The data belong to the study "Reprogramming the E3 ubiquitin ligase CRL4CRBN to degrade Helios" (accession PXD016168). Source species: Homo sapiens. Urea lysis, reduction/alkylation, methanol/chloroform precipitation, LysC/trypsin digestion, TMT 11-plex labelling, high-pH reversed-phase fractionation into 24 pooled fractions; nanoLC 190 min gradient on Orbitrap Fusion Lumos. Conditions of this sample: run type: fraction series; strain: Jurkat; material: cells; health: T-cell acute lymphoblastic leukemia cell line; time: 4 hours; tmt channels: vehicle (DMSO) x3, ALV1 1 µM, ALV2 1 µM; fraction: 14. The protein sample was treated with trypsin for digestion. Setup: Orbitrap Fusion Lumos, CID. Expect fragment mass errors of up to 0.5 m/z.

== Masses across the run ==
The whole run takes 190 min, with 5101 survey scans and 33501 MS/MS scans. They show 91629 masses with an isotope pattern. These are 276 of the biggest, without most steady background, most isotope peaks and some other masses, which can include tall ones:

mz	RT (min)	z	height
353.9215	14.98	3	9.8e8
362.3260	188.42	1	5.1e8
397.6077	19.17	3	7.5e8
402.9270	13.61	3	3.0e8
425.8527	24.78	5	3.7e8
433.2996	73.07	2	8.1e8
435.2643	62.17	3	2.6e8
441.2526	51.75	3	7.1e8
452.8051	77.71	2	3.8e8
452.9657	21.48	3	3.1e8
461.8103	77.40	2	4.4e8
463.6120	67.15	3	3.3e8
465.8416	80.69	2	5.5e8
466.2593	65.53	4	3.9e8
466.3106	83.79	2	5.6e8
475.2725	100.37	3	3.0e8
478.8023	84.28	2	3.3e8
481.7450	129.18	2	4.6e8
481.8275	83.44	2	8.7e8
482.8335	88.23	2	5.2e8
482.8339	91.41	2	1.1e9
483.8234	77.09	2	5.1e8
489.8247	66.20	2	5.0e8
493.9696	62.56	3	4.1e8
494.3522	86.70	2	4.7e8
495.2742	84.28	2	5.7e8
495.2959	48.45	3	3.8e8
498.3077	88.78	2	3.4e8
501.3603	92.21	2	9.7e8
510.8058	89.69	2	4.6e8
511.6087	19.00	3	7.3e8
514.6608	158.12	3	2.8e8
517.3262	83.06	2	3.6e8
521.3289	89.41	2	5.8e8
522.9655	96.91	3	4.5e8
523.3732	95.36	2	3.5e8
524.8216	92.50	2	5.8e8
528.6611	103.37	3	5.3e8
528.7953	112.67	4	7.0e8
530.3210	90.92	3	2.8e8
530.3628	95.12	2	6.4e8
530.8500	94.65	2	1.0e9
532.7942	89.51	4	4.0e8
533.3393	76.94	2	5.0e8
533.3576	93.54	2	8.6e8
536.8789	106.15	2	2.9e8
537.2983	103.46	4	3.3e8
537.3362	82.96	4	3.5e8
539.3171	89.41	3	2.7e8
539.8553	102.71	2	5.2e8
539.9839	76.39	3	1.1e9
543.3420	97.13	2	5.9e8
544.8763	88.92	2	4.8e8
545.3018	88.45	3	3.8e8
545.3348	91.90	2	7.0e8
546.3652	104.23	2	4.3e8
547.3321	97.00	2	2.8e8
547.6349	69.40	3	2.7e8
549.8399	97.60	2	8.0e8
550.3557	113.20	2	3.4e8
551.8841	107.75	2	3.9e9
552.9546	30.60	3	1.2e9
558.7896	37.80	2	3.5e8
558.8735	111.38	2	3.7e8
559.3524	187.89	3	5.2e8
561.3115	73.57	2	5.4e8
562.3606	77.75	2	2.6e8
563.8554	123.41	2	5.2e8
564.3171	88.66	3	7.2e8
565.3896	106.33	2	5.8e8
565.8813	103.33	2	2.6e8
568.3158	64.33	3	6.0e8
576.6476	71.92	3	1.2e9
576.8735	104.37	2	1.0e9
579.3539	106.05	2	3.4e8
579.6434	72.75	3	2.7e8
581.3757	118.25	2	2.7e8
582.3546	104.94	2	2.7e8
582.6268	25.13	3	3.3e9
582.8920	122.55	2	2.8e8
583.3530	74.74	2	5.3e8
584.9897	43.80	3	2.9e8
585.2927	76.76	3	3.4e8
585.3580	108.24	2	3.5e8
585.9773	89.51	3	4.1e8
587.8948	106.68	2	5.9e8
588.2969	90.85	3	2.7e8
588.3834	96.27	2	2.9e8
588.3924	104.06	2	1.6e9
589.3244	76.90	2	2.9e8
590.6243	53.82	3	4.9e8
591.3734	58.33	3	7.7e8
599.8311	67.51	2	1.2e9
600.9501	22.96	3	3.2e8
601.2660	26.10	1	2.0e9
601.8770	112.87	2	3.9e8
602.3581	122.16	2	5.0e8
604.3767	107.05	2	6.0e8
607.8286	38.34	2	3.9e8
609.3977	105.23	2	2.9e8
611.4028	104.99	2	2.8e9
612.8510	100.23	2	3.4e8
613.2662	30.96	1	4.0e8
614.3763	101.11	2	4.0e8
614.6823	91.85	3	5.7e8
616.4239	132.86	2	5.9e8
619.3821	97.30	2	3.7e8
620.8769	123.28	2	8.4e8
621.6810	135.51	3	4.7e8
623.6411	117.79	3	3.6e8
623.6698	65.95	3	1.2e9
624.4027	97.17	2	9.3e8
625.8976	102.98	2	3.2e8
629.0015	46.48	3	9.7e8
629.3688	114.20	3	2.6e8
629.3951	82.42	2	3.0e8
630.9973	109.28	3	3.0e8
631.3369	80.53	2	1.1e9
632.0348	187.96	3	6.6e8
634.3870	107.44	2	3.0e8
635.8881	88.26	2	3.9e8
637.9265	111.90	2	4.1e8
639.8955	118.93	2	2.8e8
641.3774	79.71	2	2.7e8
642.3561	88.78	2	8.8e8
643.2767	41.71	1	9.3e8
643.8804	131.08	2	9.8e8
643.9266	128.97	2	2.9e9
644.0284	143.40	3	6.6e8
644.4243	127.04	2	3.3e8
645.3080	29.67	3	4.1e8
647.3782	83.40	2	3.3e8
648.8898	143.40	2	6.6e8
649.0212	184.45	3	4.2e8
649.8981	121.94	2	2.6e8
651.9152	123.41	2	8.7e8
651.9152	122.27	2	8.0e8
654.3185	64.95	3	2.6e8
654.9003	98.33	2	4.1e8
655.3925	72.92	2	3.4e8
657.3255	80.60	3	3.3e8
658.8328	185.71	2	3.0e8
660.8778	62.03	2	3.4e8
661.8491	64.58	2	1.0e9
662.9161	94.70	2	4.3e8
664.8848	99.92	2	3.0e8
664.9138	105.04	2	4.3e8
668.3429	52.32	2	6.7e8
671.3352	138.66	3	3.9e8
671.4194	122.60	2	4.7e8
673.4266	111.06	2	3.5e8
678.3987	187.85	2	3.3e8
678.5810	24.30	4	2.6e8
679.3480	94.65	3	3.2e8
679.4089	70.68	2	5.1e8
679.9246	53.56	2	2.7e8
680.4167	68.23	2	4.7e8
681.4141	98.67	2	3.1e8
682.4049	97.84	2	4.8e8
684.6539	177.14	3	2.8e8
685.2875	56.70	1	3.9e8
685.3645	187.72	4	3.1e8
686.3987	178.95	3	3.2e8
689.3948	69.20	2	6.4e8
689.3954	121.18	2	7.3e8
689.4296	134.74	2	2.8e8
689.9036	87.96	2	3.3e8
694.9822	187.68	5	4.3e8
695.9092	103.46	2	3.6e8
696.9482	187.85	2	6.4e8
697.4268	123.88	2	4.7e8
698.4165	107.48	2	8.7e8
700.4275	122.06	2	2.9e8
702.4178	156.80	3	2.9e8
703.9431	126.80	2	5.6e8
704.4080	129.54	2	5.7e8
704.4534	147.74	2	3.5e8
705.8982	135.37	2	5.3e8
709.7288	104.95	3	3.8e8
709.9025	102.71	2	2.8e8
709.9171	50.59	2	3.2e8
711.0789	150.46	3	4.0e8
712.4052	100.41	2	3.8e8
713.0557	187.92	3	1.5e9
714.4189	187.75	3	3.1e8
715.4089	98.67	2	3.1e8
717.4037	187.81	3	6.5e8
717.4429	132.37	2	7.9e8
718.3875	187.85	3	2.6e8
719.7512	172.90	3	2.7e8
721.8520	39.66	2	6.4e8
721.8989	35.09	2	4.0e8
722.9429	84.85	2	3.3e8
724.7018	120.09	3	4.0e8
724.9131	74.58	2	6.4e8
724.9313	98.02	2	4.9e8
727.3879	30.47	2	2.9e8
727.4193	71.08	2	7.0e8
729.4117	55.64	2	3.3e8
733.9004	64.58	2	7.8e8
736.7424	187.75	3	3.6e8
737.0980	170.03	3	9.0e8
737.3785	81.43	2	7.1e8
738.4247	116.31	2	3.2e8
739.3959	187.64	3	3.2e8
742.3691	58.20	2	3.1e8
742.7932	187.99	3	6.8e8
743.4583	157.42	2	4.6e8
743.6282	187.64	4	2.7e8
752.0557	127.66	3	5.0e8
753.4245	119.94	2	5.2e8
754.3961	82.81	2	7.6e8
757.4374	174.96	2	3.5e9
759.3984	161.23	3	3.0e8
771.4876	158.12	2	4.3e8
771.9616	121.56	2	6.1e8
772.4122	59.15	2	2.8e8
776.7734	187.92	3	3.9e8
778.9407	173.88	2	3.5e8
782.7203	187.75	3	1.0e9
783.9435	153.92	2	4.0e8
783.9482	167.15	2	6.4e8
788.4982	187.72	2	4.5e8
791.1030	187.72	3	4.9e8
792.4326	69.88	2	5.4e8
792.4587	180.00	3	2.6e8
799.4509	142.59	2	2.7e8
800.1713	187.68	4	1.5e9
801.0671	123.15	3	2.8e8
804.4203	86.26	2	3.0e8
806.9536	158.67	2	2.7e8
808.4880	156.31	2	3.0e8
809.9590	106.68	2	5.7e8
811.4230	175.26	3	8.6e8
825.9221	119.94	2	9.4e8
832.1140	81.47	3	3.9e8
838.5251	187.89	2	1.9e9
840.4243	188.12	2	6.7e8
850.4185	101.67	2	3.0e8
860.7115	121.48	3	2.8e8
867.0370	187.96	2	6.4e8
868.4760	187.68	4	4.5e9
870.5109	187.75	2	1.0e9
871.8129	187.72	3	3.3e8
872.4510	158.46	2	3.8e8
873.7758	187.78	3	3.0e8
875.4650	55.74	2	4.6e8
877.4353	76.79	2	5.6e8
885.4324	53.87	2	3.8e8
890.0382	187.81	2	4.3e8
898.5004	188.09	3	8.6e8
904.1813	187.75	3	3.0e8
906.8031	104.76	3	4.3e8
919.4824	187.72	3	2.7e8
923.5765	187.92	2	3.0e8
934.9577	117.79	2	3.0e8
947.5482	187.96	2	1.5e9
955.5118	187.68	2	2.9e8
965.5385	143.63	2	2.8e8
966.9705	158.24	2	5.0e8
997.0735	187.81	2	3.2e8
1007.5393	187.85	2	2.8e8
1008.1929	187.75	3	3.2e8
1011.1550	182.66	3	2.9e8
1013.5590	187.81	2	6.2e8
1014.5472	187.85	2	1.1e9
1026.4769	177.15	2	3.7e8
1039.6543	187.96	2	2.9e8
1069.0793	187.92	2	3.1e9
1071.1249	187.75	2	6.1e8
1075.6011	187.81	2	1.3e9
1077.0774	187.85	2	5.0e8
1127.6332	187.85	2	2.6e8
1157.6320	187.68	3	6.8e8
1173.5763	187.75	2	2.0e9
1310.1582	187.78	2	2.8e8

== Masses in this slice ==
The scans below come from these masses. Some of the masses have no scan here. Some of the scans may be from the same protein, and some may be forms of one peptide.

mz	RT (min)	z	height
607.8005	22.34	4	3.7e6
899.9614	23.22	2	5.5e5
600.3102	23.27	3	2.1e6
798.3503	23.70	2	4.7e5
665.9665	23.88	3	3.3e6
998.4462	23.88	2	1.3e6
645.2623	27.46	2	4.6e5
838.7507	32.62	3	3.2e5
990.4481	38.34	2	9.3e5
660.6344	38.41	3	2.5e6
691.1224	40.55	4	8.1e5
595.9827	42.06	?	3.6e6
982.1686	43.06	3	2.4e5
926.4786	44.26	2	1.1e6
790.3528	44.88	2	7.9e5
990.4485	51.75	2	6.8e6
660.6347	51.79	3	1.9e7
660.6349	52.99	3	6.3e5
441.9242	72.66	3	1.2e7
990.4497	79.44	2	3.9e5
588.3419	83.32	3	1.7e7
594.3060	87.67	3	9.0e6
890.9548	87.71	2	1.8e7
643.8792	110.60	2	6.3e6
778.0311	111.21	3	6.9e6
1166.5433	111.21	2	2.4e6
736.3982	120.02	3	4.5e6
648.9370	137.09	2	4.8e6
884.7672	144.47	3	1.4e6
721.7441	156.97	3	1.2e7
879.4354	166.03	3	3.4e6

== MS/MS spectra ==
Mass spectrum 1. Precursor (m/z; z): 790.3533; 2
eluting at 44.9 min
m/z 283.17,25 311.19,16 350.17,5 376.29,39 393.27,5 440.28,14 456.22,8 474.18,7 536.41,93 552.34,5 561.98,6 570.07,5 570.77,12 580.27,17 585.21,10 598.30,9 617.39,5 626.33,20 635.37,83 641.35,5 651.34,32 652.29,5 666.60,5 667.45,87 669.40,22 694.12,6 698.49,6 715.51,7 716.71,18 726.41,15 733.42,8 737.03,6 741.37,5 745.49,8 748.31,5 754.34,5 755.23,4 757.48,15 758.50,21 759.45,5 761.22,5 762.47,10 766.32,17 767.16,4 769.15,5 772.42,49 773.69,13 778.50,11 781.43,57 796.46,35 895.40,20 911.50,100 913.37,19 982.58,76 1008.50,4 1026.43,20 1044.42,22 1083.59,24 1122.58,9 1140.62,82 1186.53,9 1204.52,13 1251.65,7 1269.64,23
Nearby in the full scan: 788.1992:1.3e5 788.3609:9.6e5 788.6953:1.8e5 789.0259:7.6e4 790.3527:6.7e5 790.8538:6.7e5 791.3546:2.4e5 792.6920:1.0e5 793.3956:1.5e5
Putative peptide: FYEGTADEMC(cam)K(tmt) (confidence 99%)
Labelled peaks:
- a2, 283.17
- b2, 311.19
- y1, 376.29
- b3, 440.28
- y5++, 456.22
- y2, 536.41
- y8-H2O++, 561.98
- y8++, 570.77
- b5-H2O, 580.27
- b5, 598.30
- y9-H2O++, 626.33
- y9++, 635.37
- a6, 641.35
- b6-H2O, 651.34
- b6-H2O isotope, 652.29
- y3, 667.45
- b6, 669.40
- b7-H2O, 766.32
- b7-H2O isotope, 767.16
- y4-H2O, 778.50
- prec-H2O++, 781.43
- y4, 796.46
- b8-H2O, 895.40
- y5, 911.50
- b8, 913.37
- y6, 982.58
- b9-H2O, 1026.43
- b9, 1044.42
- y7, 1083.59
- y8-H2O, 1122.58
- y8, 1140.62
- b10-H2O, 1186.53
- b10, 1204.52
- y9-H2O, 1251.65
- y9, 1269.64

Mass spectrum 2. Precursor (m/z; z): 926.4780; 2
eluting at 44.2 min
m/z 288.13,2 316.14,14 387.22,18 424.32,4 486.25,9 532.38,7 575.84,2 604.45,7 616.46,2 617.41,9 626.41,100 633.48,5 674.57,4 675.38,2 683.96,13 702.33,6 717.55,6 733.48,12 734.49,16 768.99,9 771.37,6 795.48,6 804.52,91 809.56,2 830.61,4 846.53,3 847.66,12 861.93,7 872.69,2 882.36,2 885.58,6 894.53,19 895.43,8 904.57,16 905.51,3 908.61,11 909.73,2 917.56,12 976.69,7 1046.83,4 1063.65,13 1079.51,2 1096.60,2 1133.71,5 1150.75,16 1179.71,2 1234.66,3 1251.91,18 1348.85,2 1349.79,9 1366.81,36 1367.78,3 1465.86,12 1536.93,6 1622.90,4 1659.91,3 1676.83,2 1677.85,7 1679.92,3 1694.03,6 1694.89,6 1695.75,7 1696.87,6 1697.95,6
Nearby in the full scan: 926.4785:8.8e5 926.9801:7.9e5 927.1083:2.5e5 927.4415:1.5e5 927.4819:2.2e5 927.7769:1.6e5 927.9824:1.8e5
Putative peptide: no peptide assigned

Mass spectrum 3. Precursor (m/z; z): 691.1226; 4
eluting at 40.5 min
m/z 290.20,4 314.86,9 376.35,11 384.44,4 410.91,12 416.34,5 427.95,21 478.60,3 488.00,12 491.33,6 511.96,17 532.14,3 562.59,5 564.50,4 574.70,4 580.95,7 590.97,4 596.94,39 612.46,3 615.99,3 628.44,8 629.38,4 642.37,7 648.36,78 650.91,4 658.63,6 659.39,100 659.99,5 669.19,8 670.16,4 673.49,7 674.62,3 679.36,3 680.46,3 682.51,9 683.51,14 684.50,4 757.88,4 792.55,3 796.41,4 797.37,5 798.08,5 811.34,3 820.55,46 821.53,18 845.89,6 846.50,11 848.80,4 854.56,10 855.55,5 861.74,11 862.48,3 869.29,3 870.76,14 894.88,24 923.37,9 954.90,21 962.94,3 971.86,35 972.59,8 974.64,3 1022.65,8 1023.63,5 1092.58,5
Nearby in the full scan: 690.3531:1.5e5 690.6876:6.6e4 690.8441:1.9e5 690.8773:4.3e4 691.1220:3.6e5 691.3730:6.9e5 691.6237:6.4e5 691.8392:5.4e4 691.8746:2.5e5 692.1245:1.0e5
Putative peptide: (tmt)-SVPVAHPGPPPASSQTPAPEHDK(tmt) (confidence 99%)
Labelled peaks:
- y3++, 314.86
- y1, 376.35
- b6++, 410.91
- b2, 416.34
- y5++, 427.95
- b8++, 488.00
- y2, 491.33
- y7++, 511.96
- y15+++, 596.94
- b4, 612.46
- y3, 628.44
- y3 isotope, 629.38
- y17+++, 648.36
- b12++, 669.19
- b5, 683.51
- b5 isotope, 684.50
- b6, 820.55
- b6 isotope, 821.53
- y5, 854.56
- y5 isotope, 855.55
- b16-H2O++, 861.74
- b16++, 870.76
- y15++, 894.88
- y16++, 923.37
- b18++, 954.90
- y17++, 971.86
- b8, 974.64
- y7, 1022.65
- y7 isotope, 1023.63

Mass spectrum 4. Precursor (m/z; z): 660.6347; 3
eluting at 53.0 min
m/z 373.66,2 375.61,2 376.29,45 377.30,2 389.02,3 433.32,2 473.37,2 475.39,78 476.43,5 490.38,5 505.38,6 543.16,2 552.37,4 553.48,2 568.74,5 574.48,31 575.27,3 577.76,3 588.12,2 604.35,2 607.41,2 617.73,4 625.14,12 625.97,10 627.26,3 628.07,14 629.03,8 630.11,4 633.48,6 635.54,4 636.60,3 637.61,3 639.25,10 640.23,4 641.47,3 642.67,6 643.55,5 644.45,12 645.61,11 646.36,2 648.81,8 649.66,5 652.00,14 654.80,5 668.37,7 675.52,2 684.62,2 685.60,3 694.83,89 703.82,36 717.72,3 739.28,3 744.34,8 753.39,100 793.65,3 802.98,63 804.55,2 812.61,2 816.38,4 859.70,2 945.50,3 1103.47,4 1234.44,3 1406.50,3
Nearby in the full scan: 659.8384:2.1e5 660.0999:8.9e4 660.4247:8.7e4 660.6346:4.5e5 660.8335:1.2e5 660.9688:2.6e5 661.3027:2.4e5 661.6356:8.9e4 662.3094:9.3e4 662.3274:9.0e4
Putative peptide: (ac)-SDQDHSM(ox)DEMTAVVK(tmt) (confidence 95%); alternatively (ac)-SDQDHSMDEM(ox)TAVVK(tmt) (confidence 5%)
Labelled peaks under the best match:
- y1, 376.29
- y1 isotope, 377.30
- y2, 475.39
- y2 isotope, 476.43
- y3, 574.48
- b5, 625.14
- b11++, 668.37
- b12-H2O++, 694.83
- b12++, 703.82
- b13++, 753.39
- b14++, 802.98
- y12++, 804.55
- b9, 1103.47
- b10, 1234.44
- b12, 1406.50

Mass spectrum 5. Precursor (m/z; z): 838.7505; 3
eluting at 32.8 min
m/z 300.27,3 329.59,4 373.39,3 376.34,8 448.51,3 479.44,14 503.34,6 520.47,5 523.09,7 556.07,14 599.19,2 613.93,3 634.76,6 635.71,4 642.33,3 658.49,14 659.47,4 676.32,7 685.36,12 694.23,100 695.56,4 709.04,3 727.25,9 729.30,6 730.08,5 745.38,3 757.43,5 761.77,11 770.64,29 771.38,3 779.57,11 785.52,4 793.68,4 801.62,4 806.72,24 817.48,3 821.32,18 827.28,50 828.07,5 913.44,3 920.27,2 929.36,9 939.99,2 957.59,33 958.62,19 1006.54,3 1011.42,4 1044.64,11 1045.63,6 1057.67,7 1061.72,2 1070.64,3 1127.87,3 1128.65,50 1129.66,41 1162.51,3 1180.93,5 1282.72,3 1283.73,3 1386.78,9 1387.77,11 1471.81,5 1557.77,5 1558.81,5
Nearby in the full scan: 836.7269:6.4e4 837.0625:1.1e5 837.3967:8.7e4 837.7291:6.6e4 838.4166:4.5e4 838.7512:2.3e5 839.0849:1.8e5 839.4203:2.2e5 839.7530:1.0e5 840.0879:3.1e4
Putative peptide: (tmt)-GDTPPSEGSAPGSTSPDSPGGAK(tmt) (confidence 90%)
Labelled peaks:
- y6++, 373.39
- y1, 376.34
- y8++, 479.44
- b3, 503.34
- y5, 658.49
- y5 isotope, 659.47
- b13++, 685.36
- y13++, 694.23
- b14-H2O++, 727.25
- y6, 745.38
- b15-H2O++, 770.64
- b15++, 779.57
- y16++, 801.62
- b7, 913.44
- b18++, 929.36
- y8, 957.59
- y8 isotope, 958.62
- y9, 1044.64
- y9 isotope, 1045.63
- b9, 1057.67
- b10, 1128.65
- b10 isotope, 1129.66
- b12, 1282.72
- b12 isotope, 1283.73
- y13, 1386.78
- b15, 1557.77
- b15 isotope, 1558.81

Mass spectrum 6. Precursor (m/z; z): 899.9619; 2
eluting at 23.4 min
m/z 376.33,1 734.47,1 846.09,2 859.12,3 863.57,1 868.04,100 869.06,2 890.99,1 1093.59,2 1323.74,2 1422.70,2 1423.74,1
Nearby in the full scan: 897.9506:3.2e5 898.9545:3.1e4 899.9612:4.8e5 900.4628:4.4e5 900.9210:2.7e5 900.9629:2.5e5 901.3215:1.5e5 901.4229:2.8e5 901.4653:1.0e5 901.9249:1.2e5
Putative peptide: (tmt)-M(ox)VTETEETQEK(tmt) (confidence 90%)
Labelled peaks:
- y1, 376.33
- y4, 734.47
- y7, 1093.59
- y9, 1323.74
- b10, 1423.74

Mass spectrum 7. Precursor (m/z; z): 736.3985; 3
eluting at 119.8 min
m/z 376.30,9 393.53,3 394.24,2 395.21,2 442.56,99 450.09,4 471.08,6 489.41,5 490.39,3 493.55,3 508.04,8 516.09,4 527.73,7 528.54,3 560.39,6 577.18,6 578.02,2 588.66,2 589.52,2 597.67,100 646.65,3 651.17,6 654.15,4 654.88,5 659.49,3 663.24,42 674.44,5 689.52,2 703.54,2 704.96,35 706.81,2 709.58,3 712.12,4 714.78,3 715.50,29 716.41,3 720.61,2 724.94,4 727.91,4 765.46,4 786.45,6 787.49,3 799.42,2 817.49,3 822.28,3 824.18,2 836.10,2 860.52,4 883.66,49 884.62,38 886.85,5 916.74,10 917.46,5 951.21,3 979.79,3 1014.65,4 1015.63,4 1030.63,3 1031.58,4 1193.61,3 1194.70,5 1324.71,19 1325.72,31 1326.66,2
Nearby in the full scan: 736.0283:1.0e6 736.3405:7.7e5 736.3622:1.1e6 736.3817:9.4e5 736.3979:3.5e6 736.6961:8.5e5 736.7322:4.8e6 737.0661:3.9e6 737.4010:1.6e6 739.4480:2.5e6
Putative peptide: (tmt)-DSQVGTVNYMPPEAIK(tmt) (confidence 99%)
Labelled peaks:
- y1, 376.30
- y6++, 442.56
- y2, 489.41
- y8++, 589.52
- b9++, 597.67
- y9++, 646.65
- b4, 659.49
- b10++, 663.24
- y4, 689.52
- y5, 786.45
- y5 isotope, 787.49
- b6-H2O, 799.42
- b6, 817.49
- y6, 883.66
- b15++ or b7, 916.74
- y7, 1014.65
- b8, 1030.63
- b9, 1193.61
- b10, 1324.71

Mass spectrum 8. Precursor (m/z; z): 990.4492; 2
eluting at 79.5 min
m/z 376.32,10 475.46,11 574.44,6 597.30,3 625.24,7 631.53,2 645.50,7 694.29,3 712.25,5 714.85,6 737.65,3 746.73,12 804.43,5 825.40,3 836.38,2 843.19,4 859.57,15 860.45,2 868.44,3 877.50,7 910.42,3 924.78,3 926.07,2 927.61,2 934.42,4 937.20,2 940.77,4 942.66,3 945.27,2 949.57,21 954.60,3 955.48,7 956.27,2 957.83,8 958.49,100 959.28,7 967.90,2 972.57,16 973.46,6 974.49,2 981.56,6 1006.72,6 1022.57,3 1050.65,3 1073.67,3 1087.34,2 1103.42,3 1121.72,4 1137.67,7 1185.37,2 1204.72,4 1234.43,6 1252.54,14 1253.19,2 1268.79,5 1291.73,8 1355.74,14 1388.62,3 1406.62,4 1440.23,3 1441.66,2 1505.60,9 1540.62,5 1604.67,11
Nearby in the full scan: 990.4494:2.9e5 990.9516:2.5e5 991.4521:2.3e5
Same neutral mass as scan 4, at another charge, but 27 min later. Shared peaks include that scan's b5, b9, b10, b12, y1, y2, y3 and y12++.
Putative peptide: (ac)-SDQDHSM(ox)DEMTAVVK(tmt) (confidence 75%); alternatively (ac)-SDQDHSMDEM(ox)TAVVK(tmt) (confidence 25%)
Labelled peaks under the best match:
- y1, 376.32
- y2, 475.46
- y3, 574.44
- a5, 597.30
- b5, 625.24
- y4, 645.50
- b6-H2O, 694.29
- b6, 712.25
- y5 or y11++, 746.73
- y12++, 804.43
- y6-H2O or y13-H2O++, 859.57
- y13++, 868.44
- y6, 877.50
- y14++, 926.07
- prec-H2O++, 981.56
- y7, 1006.72
- b9, 1103.42
- y8, 1121.72
- b10, 1234.43
- y9, 1268.79
- y10, 1355.74
- b12-H2O, 1388.62
- b12, 1406.62
- b13, 1505.60
- b14, 1604.67

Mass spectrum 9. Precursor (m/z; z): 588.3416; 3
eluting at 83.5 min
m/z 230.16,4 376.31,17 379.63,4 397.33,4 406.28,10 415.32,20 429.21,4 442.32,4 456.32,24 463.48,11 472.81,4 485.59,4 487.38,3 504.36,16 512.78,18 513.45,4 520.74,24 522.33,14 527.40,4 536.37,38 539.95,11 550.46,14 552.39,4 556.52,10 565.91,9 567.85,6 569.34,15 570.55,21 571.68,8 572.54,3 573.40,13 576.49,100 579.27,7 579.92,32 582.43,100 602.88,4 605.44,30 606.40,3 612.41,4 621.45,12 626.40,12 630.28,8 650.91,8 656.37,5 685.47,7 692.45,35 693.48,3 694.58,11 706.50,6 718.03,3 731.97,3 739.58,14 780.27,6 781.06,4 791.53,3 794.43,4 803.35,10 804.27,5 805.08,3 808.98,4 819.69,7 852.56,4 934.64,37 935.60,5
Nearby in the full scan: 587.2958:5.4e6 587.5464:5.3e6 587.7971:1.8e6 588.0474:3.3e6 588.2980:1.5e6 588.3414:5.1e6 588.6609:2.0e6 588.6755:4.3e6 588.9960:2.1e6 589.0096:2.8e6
Putative peptide: (tmt)-VITYLDHSTQK(tmt) (confidence 99%)
Labelled peaks:
- y1, 376.31
- y5-H2O++, 406.28
- y5++, 415.32
- b2, 442.32
- y6++, 472.81
- y2-NH3, 487.38
- y2, 504.36
- b7++, 536.37
- b8++, 579.92
- prec-H2O+++, 582.43
- y3, 605.44
- y3 isotope, 606.40
- b9-H2O++, 621.45
- b9++, 630.28
- y4, 692.45
- y4 isotope, 693.48
- b10++, 694.58
- b4, 706.50
- y10++, 718.03
- b5, 819.69
- b6, 934.64
- b6 isotope, 935.60

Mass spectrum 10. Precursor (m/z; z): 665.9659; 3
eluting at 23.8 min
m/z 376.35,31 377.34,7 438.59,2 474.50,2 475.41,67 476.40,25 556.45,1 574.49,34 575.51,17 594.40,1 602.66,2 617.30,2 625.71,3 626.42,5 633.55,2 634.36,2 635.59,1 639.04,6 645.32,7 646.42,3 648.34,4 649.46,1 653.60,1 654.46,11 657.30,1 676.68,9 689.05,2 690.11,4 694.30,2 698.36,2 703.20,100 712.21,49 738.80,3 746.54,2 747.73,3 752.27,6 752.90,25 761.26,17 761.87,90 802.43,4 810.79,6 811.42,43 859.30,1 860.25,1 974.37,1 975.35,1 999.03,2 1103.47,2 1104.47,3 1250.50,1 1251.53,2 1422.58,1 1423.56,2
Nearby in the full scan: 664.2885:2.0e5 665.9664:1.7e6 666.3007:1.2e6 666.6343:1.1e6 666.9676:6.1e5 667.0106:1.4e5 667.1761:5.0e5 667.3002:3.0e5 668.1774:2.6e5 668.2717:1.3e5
Relative to scan 4, this peptide measures about 15.99 Da heavier. Recurring here: that scan's b9, y1, y2 and y3. Moved by the same mass, divided by the ion's charge: that scan's b11++ to 676.68, b12 to 1422.58, b13++ to 761.26, b14++ to 810.79.
Putative peptide: (ac)-SDQDHSM(ox)DEM(ox)TAVVK(tmt) (confidence 99%)
Labelled peaks:
- y1, 376.35
- y1 isotope, 377.34
- y2, 475.41
- y2 isotope, 476.40
- y3, 574.49
- y3 isotope, 575.51
- b10++, 625.71
- b11++, 676.68
- b12-H2O++ or b12-NH3++, 703.20
- b12++ or b6, 712.21
- b13-H2O++, 752.27
- b13++, 761.26
- b14++, 810.79
- b7, 859.30
- b8, 974.37
- b9, 1103.47
- b12, 1422.58

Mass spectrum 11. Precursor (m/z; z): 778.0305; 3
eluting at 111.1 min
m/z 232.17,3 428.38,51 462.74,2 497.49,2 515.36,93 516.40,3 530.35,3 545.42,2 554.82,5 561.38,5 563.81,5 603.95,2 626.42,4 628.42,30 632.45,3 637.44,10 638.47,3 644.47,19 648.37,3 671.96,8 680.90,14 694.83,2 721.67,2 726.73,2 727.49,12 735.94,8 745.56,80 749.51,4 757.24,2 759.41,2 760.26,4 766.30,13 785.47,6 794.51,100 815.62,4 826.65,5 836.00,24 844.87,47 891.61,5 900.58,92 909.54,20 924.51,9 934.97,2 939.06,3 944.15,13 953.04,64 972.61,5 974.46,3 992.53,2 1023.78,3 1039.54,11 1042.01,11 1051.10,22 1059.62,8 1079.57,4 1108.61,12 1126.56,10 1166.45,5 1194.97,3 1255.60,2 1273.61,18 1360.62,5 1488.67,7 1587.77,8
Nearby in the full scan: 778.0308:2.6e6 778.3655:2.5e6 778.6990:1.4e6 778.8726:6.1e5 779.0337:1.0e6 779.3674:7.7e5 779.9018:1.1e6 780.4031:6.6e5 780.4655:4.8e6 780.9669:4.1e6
Putative peptide: (tmt)-ESDSEFDSFSQVTESPVGR (confidence 99%)
Labelled peaks:
- y2, 232.17
- y4, 428.38
- y5, 515.36
- y5 isotope, 516.40
- y10++, 530.35
- b3, 561.38
- y11++, 603.95
- y6-H2O, 626.42
- b9-H2O++, 628.42
- b9++, 637.44
- y6, 644.47
- b4, 648.37
- b10-H2O++, 671.96
- b10++, 680.90
- y7-H2O, 727.49
- b11-H2O++, 735.94
- y7, 745.56
- b5-H2O, 759.41
- b12-H2O++, 785.47
- b12++, 794.51
- b13-H2O++, 836.00
- b13++, 844.87
- b14-H2O++, 900.58
- b14++, 909.54
- b6, 924.51
- y17-H2O++, 934.97
- y17++ or b15-H2O++, 944.15
- b15++, 953.04
- y9, 972.61
- b16-H2O++, 992.53
- b7, 1039.54
- b17-H2O++, 1042.01
- b17++, 1051.10
- y10, 1059.62
- b18++, 1079.57
- b8-H2O, 1108.61
- b8, 1126.56
- b9-H2O, 1255.60
- b9, 1273.61
- b10, 1360.62
- b11, 1488.67
- b12, 1587.77

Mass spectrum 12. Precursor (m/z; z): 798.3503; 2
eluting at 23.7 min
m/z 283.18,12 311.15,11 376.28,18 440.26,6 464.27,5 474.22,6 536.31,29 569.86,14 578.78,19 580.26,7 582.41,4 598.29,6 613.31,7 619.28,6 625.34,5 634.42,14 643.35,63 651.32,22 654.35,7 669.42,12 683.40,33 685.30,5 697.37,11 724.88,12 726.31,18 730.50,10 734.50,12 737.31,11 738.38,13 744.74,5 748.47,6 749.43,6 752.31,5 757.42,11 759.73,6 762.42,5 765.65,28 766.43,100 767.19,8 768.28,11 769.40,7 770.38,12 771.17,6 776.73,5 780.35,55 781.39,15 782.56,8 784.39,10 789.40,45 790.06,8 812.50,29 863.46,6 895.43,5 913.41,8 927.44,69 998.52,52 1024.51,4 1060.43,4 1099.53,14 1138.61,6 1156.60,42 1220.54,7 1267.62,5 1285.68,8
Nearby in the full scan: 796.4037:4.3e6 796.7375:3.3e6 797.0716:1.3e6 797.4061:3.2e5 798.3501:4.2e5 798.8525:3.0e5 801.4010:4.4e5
Relative to scan 1, this peptide measures about 15.99 Da heavier. The peaks in common include scan 1's b2, b3, b5, b6, b8, y1 and y2. Moved by the same mass: that scan's b9 to 1060.43, b10 to 1220.54, y3 to 683.40, y4 to 812.50, y5 to 927.44.
Putative peptide: FYEGTADEM(ox)C(cam)K(tmt) (confidence 99%)
Labelled peaks:
- a2, 283.18
- b2, 311.15
- y1, 376.28
- b3, 440.26
- y5++, 464.27
- y2, 536.31
- y8-H2O++, 569.86
- y8++, 578.78
- b5-H2O, 580.26
- b5, 598.29
- y9-H2O++, 634.42
- y9++, 643.35
- b6-H2O, 651.32
- b6, 669.42
- y3, 683.40
- y10++, 724.88
- b7-H2O, 766.43
- b7, 784.39
- prec-H2O++, 789.40
- y4, 812.50
- b8-H2O, 895.43
- b8, 913.41
- y5, 927.44
- y6, 998.52
- b9, 1060.43
- y7, 1099.53
- y8-H2O, 1138.61
- y8, 1156.60
- b10, 1220.54
- y9-H2O, 1267.62
- y9, 1285.68

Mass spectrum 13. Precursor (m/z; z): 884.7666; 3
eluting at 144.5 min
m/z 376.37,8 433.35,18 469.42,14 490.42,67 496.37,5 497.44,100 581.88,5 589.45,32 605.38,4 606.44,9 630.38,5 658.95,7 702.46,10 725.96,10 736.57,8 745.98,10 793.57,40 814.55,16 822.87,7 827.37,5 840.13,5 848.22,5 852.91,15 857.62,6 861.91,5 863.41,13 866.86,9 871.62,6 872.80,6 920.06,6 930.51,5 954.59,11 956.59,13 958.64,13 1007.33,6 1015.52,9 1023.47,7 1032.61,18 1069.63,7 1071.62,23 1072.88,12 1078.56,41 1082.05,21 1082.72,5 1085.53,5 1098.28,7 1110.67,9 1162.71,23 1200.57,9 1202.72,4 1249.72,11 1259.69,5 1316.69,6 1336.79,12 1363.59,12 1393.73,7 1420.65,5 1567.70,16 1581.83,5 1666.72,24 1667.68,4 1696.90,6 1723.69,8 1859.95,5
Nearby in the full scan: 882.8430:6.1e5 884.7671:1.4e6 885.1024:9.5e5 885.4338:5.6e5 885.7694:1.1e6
Putative peptide: (tmt)-GPIPGYGSGFSSGGMDYGM(ox)VGGK(tmt) (confidence 99%)
Labelled peaks:
- y1, 376.37
- y2, 433.35
- a3, 469.42
- y3, 490.42
- b3, 497.44
- b10++, 581.88
- y4, 589.45
- y10++, 630.38
- y11++, 658.95
- y12++, 702.46
- b14++, 725.96
- y5, 736.57
- y13++, 745.98
- y6, 793.57
- b6, 814.55
- b16-H2O++, 840.13
- y15++, 848.22
- b7, 871.62
- y17++, 920.06
- y7, 956.59
- b8, 958.64
- b9, 1015.52
- b19-H2O++, 1023.47
- b19++, 1032.61
- y20-H2O++, 1069.63
- y8, 1071.62
- y20++, 1078.56
- b20++, 1082.05
- b21++, 1110.67
- b10, 1162.71
- y9, 1202.72
- b11, 1249.72
- y10, 1259.69
- y11, 1316.69
- b12, 1336.79
- b13, 1393.73
- b15, 1581.83
- b16, 1696.90
- b17, 1859.95

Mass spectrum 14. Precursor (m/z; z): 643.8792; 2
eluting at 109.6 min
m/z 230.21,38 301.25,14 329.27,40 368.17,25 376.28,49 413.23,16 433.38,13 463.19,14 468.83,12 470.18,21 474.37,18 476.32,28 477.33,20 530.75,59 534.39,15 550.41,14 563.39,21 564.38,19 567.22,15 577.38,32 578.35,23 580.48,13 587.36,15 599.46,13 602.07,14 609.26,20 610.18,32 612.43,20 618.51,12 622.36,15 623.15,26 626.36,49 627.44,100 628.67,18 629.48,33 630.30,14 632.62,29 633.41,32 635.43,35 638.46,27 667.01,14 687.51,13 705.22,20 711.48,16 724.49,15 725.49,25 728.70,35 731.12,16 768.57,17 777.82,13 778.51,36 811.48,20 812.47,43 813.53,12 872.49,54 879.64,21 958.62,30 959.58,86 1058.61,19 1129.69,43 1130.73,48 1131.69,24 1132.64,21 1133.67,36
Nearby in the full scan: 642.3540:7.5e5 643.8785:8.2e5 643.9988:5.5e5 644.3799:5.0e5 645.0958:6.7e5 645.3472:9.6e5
Putative peptide: (tmt)-VFSFGSGK(tmt) (confidence 80%); alternatively anything else (confidence 20%)
Labelled peaks:
- a1, 301.25
- b1, 329.27
- y1, 376.28
- y2, 433.38
- b2, 476.32
- b3, 563.39
- y4, 577.38
- y5, 724.49
- y6, 811.48
- y7, 958.62

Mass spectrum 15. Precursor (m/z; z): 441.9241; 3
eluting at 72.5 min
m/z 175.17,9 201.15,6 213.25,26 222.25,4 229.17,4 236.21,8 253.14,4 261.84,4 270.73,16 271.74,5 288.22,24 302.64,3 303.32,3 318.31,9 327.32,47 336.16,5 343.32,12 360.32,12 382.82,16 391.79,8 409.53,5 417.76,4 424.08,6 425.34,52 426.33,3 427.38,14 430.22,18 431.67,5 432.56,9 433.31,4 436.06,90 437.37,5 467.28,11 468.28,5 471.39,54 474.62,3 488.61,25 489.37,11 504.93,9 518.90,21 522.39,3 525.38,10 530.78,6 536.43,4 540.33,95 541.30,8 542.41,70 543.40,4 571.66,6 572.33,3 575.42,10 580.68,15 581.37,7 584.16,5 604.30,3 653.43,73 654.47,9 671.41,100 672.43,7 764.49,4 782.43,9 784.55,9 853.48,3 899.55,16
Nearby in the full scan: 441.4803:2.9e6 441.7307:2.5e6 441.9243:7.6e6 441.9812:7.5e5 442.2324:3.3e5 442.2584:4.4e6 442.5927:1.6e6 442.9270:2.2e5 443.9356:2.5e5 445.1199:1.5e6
Putative peptide: (tmt)-LQAELDHLR (confidence 99%)
Labelled peaks:
- y1, 175.17
- y3++, 213.25
- y4++, 270.73
- y2, 288.22
- y5-H2O++, 318.31
- y5++, 327.32
- b1, 343.32
- y6-H2O++, 382.82
- y6++, 391.79
- y3, 425.34
- y3 isotope, 426.33
- y7++, 427.38
- prec-H2O+++, 436.06
- b2, 471.39
- b7++, 518.90
- b3-NH3, 525.38
- y4, 540.33
- y4 isotope, 541.30
- b3, 542.41
- b3 isotope, 543.40
- b8++, 575.42
- y5, 653.43
- y5 isotope, 654.47
- b4, 671.41
- b4 isotope, 672.43
- y6-H2O, 764.49
- y6, 782.43
- b5, 784.55
- y7, 853.48
- b6, 899.55

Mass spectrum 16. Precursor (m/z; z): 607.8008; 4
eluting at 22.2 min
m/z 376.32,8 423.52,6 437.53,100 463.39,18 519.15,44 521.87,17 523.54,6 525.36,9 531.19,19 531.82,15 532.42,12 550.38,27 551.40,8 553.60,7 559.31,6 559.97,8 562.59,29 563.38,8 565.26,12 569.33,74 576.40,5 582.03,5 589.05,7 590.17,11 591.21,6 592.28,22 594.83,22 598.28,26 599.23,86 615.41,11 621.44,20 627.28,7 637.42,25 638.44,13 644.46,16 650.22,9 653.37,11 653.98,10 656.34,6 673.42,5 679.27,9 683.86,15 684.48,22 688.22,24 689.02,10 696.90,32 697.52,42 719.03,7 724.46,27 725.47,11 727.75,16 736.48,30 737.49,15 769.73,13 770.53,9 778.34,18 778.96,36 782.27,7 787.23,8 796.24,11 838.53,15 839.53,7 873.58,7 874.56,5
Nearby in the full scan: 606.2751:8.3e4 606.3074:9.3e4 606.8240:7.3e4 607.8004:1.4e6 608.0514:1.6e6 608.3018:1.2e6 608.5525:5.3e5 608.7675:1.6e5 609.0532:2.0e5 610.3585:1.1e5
Putative peptide: (tmt)-TLYEHYSGGESHNSSSSK(tmt) (confidence 99%)
Labelled peaks:
- y1, 376.32
- b5++, 437.53
- y2, 463.39
- b6++ or y13+++, 519.15
- y8++, 531.82
- y3, 550.38
- y3 isotope, 551.40
- b13+++, 569.33
- y4, 637.42
- y4 isotope, 638.44
- y11++, 653.37
- b10++, 683.86
- y12++, 696.90
- y5, 724.46
- y5 isotope, 725.47
- b4, 736.48
- b4 isotope, 737.49
- y13++, 778.34
- y6, 838.53
- y6 isotope, 839.53
- b5, 873.58

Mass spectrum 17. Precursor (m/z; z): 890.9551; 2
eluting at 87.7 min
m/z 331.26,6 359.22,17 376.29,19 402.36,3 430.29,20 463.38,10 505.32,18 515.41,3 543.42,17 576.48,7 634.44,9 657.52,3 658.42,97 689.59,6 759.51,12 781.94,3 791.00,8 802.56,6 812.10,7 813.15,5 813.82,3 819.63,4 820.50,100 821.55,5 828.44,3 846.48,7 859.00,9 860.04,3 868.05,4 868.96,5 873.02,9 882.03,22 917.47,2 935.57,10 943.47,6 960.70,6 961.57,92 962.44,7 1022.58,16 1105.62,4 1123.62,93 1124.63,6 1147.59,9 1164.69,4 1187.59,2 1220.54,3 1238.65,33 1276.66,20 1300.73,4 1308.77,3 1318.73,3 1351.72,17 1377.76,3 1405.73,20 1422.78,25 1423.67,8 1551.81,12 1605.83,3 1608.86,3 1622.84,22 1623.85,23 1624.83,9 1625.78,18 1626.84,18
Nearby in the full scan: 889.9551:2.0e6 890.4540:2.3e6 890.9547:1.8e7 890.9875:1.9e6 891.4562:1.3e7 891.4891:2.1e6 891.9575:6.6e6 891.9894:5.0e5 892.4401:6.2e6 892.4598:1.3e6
Putative peptide: (tmt)-EALDTSDWEEK(tmt) (confidence 99%)
Labelled peaks:
- a1, 331.26
- b1, 359.22
- y1, 376.29
- a2, 402.36
- b2, 430.29
- y2, 505.32
- a3, 515.41
- b3, 543.42
- y3, 634.44
- b4, 658.42
- b5, 759.51
- y4-H2O, 802.56
- y4, 820.50
- y4 isotope, 821.55
- b6-H2O, 828.44
- b6, 846.48
- prec-H2O++, 882.03
- y5-H2O, 917.47
- y5, 935.57
- b7-H2O, 943.47
- b7, 961.57
- b7 isotope, 962.44
- y6, 1022.58
- y7-H2O, 1105.62
- y7, 1123.62
- y7 isotope, 1124.63
- b8, 1147.59
- y8-H2O, 1220.54
- y8, 1238.65
- b9, 1276.66
- y9, 1351.72
- a10, 1377.76
- b10, 1405.73
- y10, 1422.78
- y10 isotope, 1423.67

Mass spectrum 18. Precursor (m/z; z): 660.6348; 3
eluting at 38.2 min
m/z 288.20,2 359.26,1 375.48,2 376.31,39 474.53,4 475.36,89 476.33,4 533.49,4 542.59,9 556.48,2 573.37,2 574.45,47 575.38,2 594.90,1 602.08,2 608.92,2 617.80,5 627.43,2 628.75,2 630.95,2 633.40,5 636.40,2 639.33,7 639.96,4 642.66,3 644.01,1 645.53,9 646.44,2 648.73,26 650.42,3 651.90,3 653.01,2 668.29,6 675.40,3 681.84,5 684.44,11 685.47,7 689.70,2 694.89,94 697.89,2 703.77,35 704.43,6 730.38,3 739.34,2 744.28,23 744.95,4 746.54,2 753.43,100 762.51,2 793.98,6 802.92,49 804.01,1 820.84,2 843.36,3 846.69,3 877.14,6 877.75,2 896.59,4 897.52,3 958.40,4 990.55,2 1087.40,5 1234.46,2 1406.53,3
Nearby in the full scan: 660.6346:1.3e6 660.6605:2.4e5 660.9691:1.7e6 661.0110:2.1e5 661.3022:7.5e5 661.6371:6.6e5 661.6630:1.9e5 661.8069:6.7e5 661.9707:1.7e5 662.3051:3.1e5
The same precursor as scan 4, but 15 min earlier. A modification may sit on another residue here, which would move the fragments between the two sites. The peaks in common include that scan's b11++, b12, b12++, b13++, b14++, y1, y2 and y3.
Putative peptide: (ac)-SDQDHSMDEM(ox)TAVVK(tmt) (confidence 95%)
Labelled peaks:
- y1, 376.31
- y2, 475.36
- y2 isotope, 476.33
- y3, 574.45
- y3 isotope, 575.38
- y4-H2O, 627.43
- y4, 645.53
- y4 isotope, 646.44
- b11++, 668.29
- b12-H2O++, 694.89
- b12++, 703.77
- b13-H2O++, 744.28
- y5, 746.54
- b13++, 753.43
- b14-H2O++, 793.98
- b14++, 802.92
- b7, 843.36
- b8, 958.40
- b9, 1087.40
- b10, 1234.46
- b12, 1406.53

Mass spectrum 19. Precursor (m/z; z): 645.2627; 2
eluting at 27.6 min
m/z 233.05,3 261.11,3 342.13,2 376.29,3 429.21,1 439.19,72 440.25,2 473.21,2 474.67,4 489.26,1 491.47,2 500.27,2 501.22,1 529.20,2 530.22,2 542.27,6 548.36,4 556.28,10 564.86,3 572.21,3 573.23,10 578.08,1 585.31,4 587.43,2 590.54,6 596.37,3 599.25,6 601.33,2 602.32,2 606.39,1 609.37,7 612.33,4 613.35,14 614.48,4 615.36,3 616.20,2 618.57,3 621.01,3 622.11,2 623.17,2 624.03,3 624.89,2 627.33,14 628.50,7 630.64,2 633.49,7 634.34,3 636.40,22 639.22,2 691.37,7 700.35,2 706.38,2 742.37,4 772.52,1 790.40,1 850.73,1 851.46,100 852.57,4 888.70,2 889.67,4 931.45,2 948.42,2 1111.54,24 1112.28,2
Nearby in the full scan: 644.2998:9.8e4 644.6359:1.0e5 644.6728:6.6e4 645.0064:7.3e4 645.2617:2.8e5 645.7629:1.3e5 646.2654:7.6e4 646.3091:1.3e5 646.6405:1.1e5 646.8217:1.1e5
Putative peptide: (tmt)-EAC(cam)TC(cam)PYC(cam) (confidence 99%)
Labelled peaks:
- y2, 342.13
- y3, 439.19
- y3 isotope, 440.25
- b3-NH3, 573.23
- y4, 599.25
- prec-H2O++, 636.40
- b4, 691.37
- b5, 851.46
- b5 isotope, 852.57
- b6, 948.42
- b7, 1111.54

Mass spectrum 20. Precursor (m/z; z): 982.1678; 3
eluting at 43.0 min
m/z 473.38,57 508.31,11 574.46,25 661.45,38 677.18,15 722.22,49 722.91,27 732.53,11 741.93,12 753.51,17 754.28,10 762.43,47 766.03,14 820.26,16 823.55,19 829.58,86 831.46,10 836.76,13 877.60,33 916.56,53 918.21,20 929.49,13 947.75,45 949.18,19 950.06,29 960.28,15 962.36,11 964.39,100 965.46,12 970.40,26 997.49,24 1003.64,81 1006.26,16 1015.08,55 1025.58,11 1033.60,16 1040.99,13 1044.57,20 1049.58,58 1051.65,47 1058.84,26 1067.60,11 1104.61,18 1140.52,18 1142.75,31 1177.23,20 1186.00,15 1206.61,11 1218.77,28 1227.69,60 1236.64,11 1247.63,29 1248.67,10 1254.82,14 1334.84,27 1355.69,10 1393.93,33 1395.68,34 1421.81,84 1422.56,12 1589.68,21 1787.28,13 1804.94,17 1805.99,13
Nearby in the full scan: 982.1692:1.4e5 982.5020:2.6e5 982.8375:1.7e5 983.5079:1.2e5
Putative peptide: (tmt)-GSSLSSESSPVSSPATNHSSPASTPK(tmt) (confidence 99%)
Labelled peaks:
- y2, 473.38
- y3 or b4, 574.46
- y4 or b5, 661.45
- y5, 732.53
- y13-H2O++, 753.51
- y13++ or y21+++, 762.43
- y6, 829.58
- b7, 877.60
- y7, 916.56
- y17++, 947.75
- y8, 1003.64
- b19-H2O++, 1006.26
- b19++, 1015.08
- y19-H2O++, 1025.58
- b9-H2O, 1033.60
- b20-H2O++, 1049.58
- b9, 1051.65
- b20++, 1058.84
- y21++ or b22++, 1142.75
- b23-H2O++ or y22-H2O++, 1177.23
- b23++ or y22++, 1186.00
- b24-H2O++, 1227.69
- b24++ or y10-H2O, 1236.64
- b11, 1247.63
- b11 isotope, 1248.67
- y10, 1254.82
- b12, 1334.84
- y11, 1355.69
- b13, 1421.81
- b17, 1804.94
- b17 isotope, 1805.99

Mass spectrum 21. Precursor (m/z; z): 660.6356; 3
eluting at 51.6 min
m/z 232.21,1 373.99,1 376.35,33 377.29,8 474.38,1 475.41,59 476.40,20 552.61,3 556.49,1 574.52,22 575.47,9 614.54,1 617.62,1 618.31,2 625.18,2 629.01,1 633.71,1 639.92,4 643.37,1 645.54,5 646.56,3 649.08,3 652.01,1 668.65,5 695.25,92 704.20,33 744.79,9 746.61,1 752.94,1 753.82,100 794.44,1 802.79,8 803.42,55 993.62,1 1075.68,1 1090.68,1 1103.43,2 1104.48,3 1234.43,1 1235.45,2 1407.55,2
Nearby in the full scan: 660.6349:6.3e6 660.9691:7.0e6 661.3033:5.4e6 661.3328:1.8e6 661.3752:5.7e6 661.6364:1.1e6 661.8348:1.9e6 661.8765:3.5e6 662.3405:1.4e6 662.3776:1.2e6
The same precursor as scan 18, but 13 min later. A modification may sit on another residue here, which would move the fragments between the two sites. The peaks in common include that scan's b10, b11++, b12++, b14++, y1, y2, y3 and y4.
Putative peptide: (ac)-SDQDHSM(ox)DEMTAVVK(tmt) (confidence 90%); alternatively (ac)-SDQDHSMDEM(ox)TAVVK(tmt) (confidence 5%)
Labelled peaks under the best match:
- y1, 376.35
- y1 isotope, 377.29
- y2, 475.41
- y2 isotope, 476.40
- y3, 574.52
- y3 isotope, 575.47
- b5, 625.18
- y4, 645.54
- b11++, 668.65
- b12++, 704.20
- b14++, 802.79
- b9, 1103.43
- b10, 1234.43

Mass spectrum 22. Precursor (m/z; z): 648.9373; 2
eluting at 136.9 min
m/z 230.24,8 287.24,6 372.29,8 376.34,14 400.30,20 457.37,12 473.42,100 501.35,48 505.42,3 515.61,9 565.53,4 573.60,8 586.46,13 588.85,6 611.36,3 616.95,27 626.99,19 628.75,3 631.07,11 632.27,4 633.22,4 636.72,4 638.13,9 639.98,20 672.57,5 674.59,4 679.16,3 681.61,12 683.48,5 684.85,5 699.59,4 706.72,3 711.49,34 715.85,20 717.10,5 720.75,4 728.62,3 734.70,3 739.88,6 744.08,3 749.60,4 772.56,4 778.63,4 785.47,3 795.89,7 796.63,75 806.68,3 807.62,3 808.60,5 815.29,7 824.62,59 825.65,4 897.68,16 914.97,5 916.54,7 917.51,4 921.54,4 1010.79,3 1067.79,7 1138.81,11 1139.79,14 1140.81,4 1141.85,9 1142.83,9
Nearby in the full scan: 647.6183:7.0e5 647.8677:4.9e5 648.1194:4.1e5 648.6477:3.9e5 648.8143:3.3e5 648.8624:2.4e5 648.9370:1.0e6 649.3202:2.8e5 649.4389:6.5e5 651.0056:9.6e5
Putative peptide: (tmt)-GLTPLLPK(tmt) (confidence 99%)
Labelled peaks:
- b1, 287.24
- a2, 372.29
- y1, 376.34
- b2, 400.30
- y2 or a3, 473.42
- b3, 501.35
- y3, 586.46
- prec-H2O++, 639.98
- a5, 683.48
- y4, 699.59
- b5, 711.49
- y5-H2O, 778.63
- y5, 796.63
- b6-H2O, 806.68
- b6, 824.62
- b6 isotope, 825.65
- y6, 897.68
- b7, 921.54
- y7, 1010.79

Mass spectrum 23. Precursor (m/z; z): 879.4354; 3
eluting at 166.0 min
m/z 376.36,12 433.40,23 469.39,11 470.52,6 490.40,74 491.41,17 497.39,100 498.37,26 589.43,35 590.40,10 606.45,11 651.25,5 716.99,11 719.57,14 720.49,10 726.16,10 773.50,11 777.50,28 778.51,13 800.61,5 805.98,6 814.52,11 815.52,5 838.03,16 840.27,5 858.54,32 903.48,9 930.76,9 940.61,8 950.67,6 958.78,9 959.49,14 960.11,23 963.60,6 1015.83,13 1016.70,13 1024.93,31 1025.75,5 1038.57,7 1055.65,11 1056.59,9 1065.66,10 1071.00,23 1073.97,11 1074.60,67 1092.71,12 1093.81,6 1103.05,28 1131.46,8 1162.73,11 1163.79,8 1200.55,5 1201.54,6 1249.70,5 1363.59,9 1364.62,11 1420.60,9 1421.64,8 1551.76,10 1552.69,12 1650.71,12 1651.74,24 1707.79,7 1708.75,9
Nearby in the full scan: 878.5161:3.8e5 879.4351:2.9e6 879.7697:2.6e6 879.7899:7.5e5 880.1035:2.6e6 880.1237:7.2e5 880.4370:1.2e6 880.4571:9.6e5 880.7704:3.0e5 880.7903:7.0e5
Compared with scan 13, the neutral mass is about 15.99 Da lighter. The peaks in common include scan 13's b6, b10, b11, b14++, y1, y2, y3 and y4. Moved by the same mass, divided by the ion's charge: scan 13's b19++ to 1024.93, b20++ to 1073.97, y5 to 720.49, y6 to 777.50, y8 to 1055.65.
Putative peptide: (tmt)-GPIPGYGSGFSSGGMDYGMVGGK(tmt) (confidence 99%)
Labelled peaks:
- y1, 376.36
- y2, 433.40
- a3, 469.39
- y3, 490.40
- y3 isotope, 491.41
- b3, 497.39
- b3 isotope, 498.37
- y4, 589.43
- y4 isotope, 590.40
- b14-H2O++, 716.99
- y5, 720.49
- b14++, 726.16
- y6, 777.50
- y6 isotope, 778.51
- b6, 814.52
- b6 isotope, 815.52
- b17++, 930.76
- b19++, 1024.93
- y8-NH3, 1038.57
- y8, 1055.65
- y8 isotope, 1056.59
- b20++, 1073.97
- b22++, 1131.46
- b10, 1162.73
- b10 isotope, 1163.79
- b11, 1249.70

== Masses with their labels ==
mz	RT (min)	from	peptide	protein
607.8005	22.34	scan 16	(tmt)-TLYEHYSGGESHNSSSSK(tmt)	TTK
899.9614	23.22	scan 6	(tmt)-M(ox)VTETEETQEK(tmt)	SDE2
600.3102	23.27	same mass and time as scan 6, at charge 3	(tmt)-M(ox)VTETEETQEK(tmt)	SDE2
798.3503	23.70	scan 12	FYEGTADEM(ox)C(cam)K(tmt)	HAGH
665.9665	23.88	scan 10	(ac)-SDQDHSM(ox)DEM(ox)TAVVK(tmt)	SP1
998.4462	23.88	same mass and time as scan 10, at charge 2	(ac)-SDQDHSM(ox)DEM(ox)TAVVK(tmt)	SP1
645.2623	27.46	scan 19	(tmt)-EAC(cam)TC(cam)PYC(cam)	SP1
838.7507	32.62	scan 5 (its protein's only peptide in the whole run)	(tmt)-GDTPPSEGSAPGSTSPDSPGGAK(tmt)	MAP3K12 (rests on one peptide)
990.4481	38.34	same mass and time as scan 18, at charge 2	(ac)-SDQDHSMDEM(ox)TAVVK(tmt)	SP1
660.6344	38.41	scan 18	(ac)-SDQDHSMDEM(ox)TAVVK(tmt)	SP1
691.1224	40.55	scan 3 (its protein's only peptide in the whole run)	(tmt)-SVPVAHPGPPPASSQTPAPEHDK(tmt)	CRACD (rests on one peptide)
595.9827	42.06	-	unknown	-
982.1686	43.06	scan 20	(tmt)-GSSLSSESSPVSSPATNHSSPASTPK(tmt)	GSE1
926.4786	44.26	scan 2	unknown	-
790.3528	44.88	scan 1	FYEGTADEMC(cam)K(tmt)	HAGH
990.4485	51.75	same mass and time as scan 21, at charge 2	(ac)-SDQDHSM(ox)DEMTAVVK(tmt) (site uncertain)	SP1
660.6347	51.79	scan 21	(ac)-SDQDHSM(ox)DEMTAVVK(tmt) (site uncertain)	SP1
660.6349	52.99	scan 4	(ac)-SDQDHSM(ox)DEMTAVVK(tmt) (site uncertain)	SP1
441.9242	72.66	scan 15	(tmt)-LQAELDHLR	GSE1
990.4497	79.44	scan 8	(ac)-SDQDHSM(ox)DEMTAVVK(tmt) (site uncertain)	SP1
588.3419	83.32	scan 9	(tmt)-VITYLDHSTQK(tmt)	CUL4A
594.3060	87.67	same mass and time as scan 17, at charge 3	(tmt)-EALDTSDWEEK(tmt)	ACD
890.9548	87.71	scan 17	(tmt)-EALDTSDWEEK(tmt)	ACD
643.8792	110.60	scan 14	(tmt)-VFSFGSGK(tmt) (uncertain)	HERC5, if the peptide is right
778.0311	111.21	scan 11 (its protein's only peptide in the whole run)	(tmt)-ESDSEFDSFSQVTESPVGR	PAN2 (rests on one peptide)
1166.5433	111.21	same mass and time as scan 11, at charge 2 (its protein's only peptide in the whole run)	(tmt)-ESDSEFDSFSQVTESPVGR	PAN2 (rests on one peptide)
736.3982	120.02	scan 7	(tmt)-DSQVGTVNYMPPEAIK(tmt)	TTK
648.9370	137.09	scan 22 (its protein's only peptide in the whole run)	(tmt)-GLTPLLPK(tmt)	MAP4 (or a close relative) (rests on one peptide)
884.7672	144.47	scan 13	(tmt)-GPIPGYGSGFSSGGMDYGM(ox)VGGK(tmt)	TNRC6B
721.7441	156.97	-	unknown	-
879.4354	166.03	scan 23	(tmt)-GPIPGYGSGFSSGGMDYGMVGGK(tmt)	TNRC6B

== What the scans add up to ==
- Scans 4, 8, 10, 18, 19 and 21: 2 peptides of Transcription factor Sp1 (SP1, P08047). These scans cover residues 2-16 and 602-609 of its 785 residues.
- Scans 7 and 16: 2 peptides of Dual specificity protein kinase TTK (TTK, P33981). These scans cover residues 681-696 and 831-848 of its 857 residues.
- Scans 15 and 20: 2 peptides of Genetic suppressor element 1 (GSE1, Q14687). These scans cover residues 76-101 and 1189-1197 of its 1217 residues.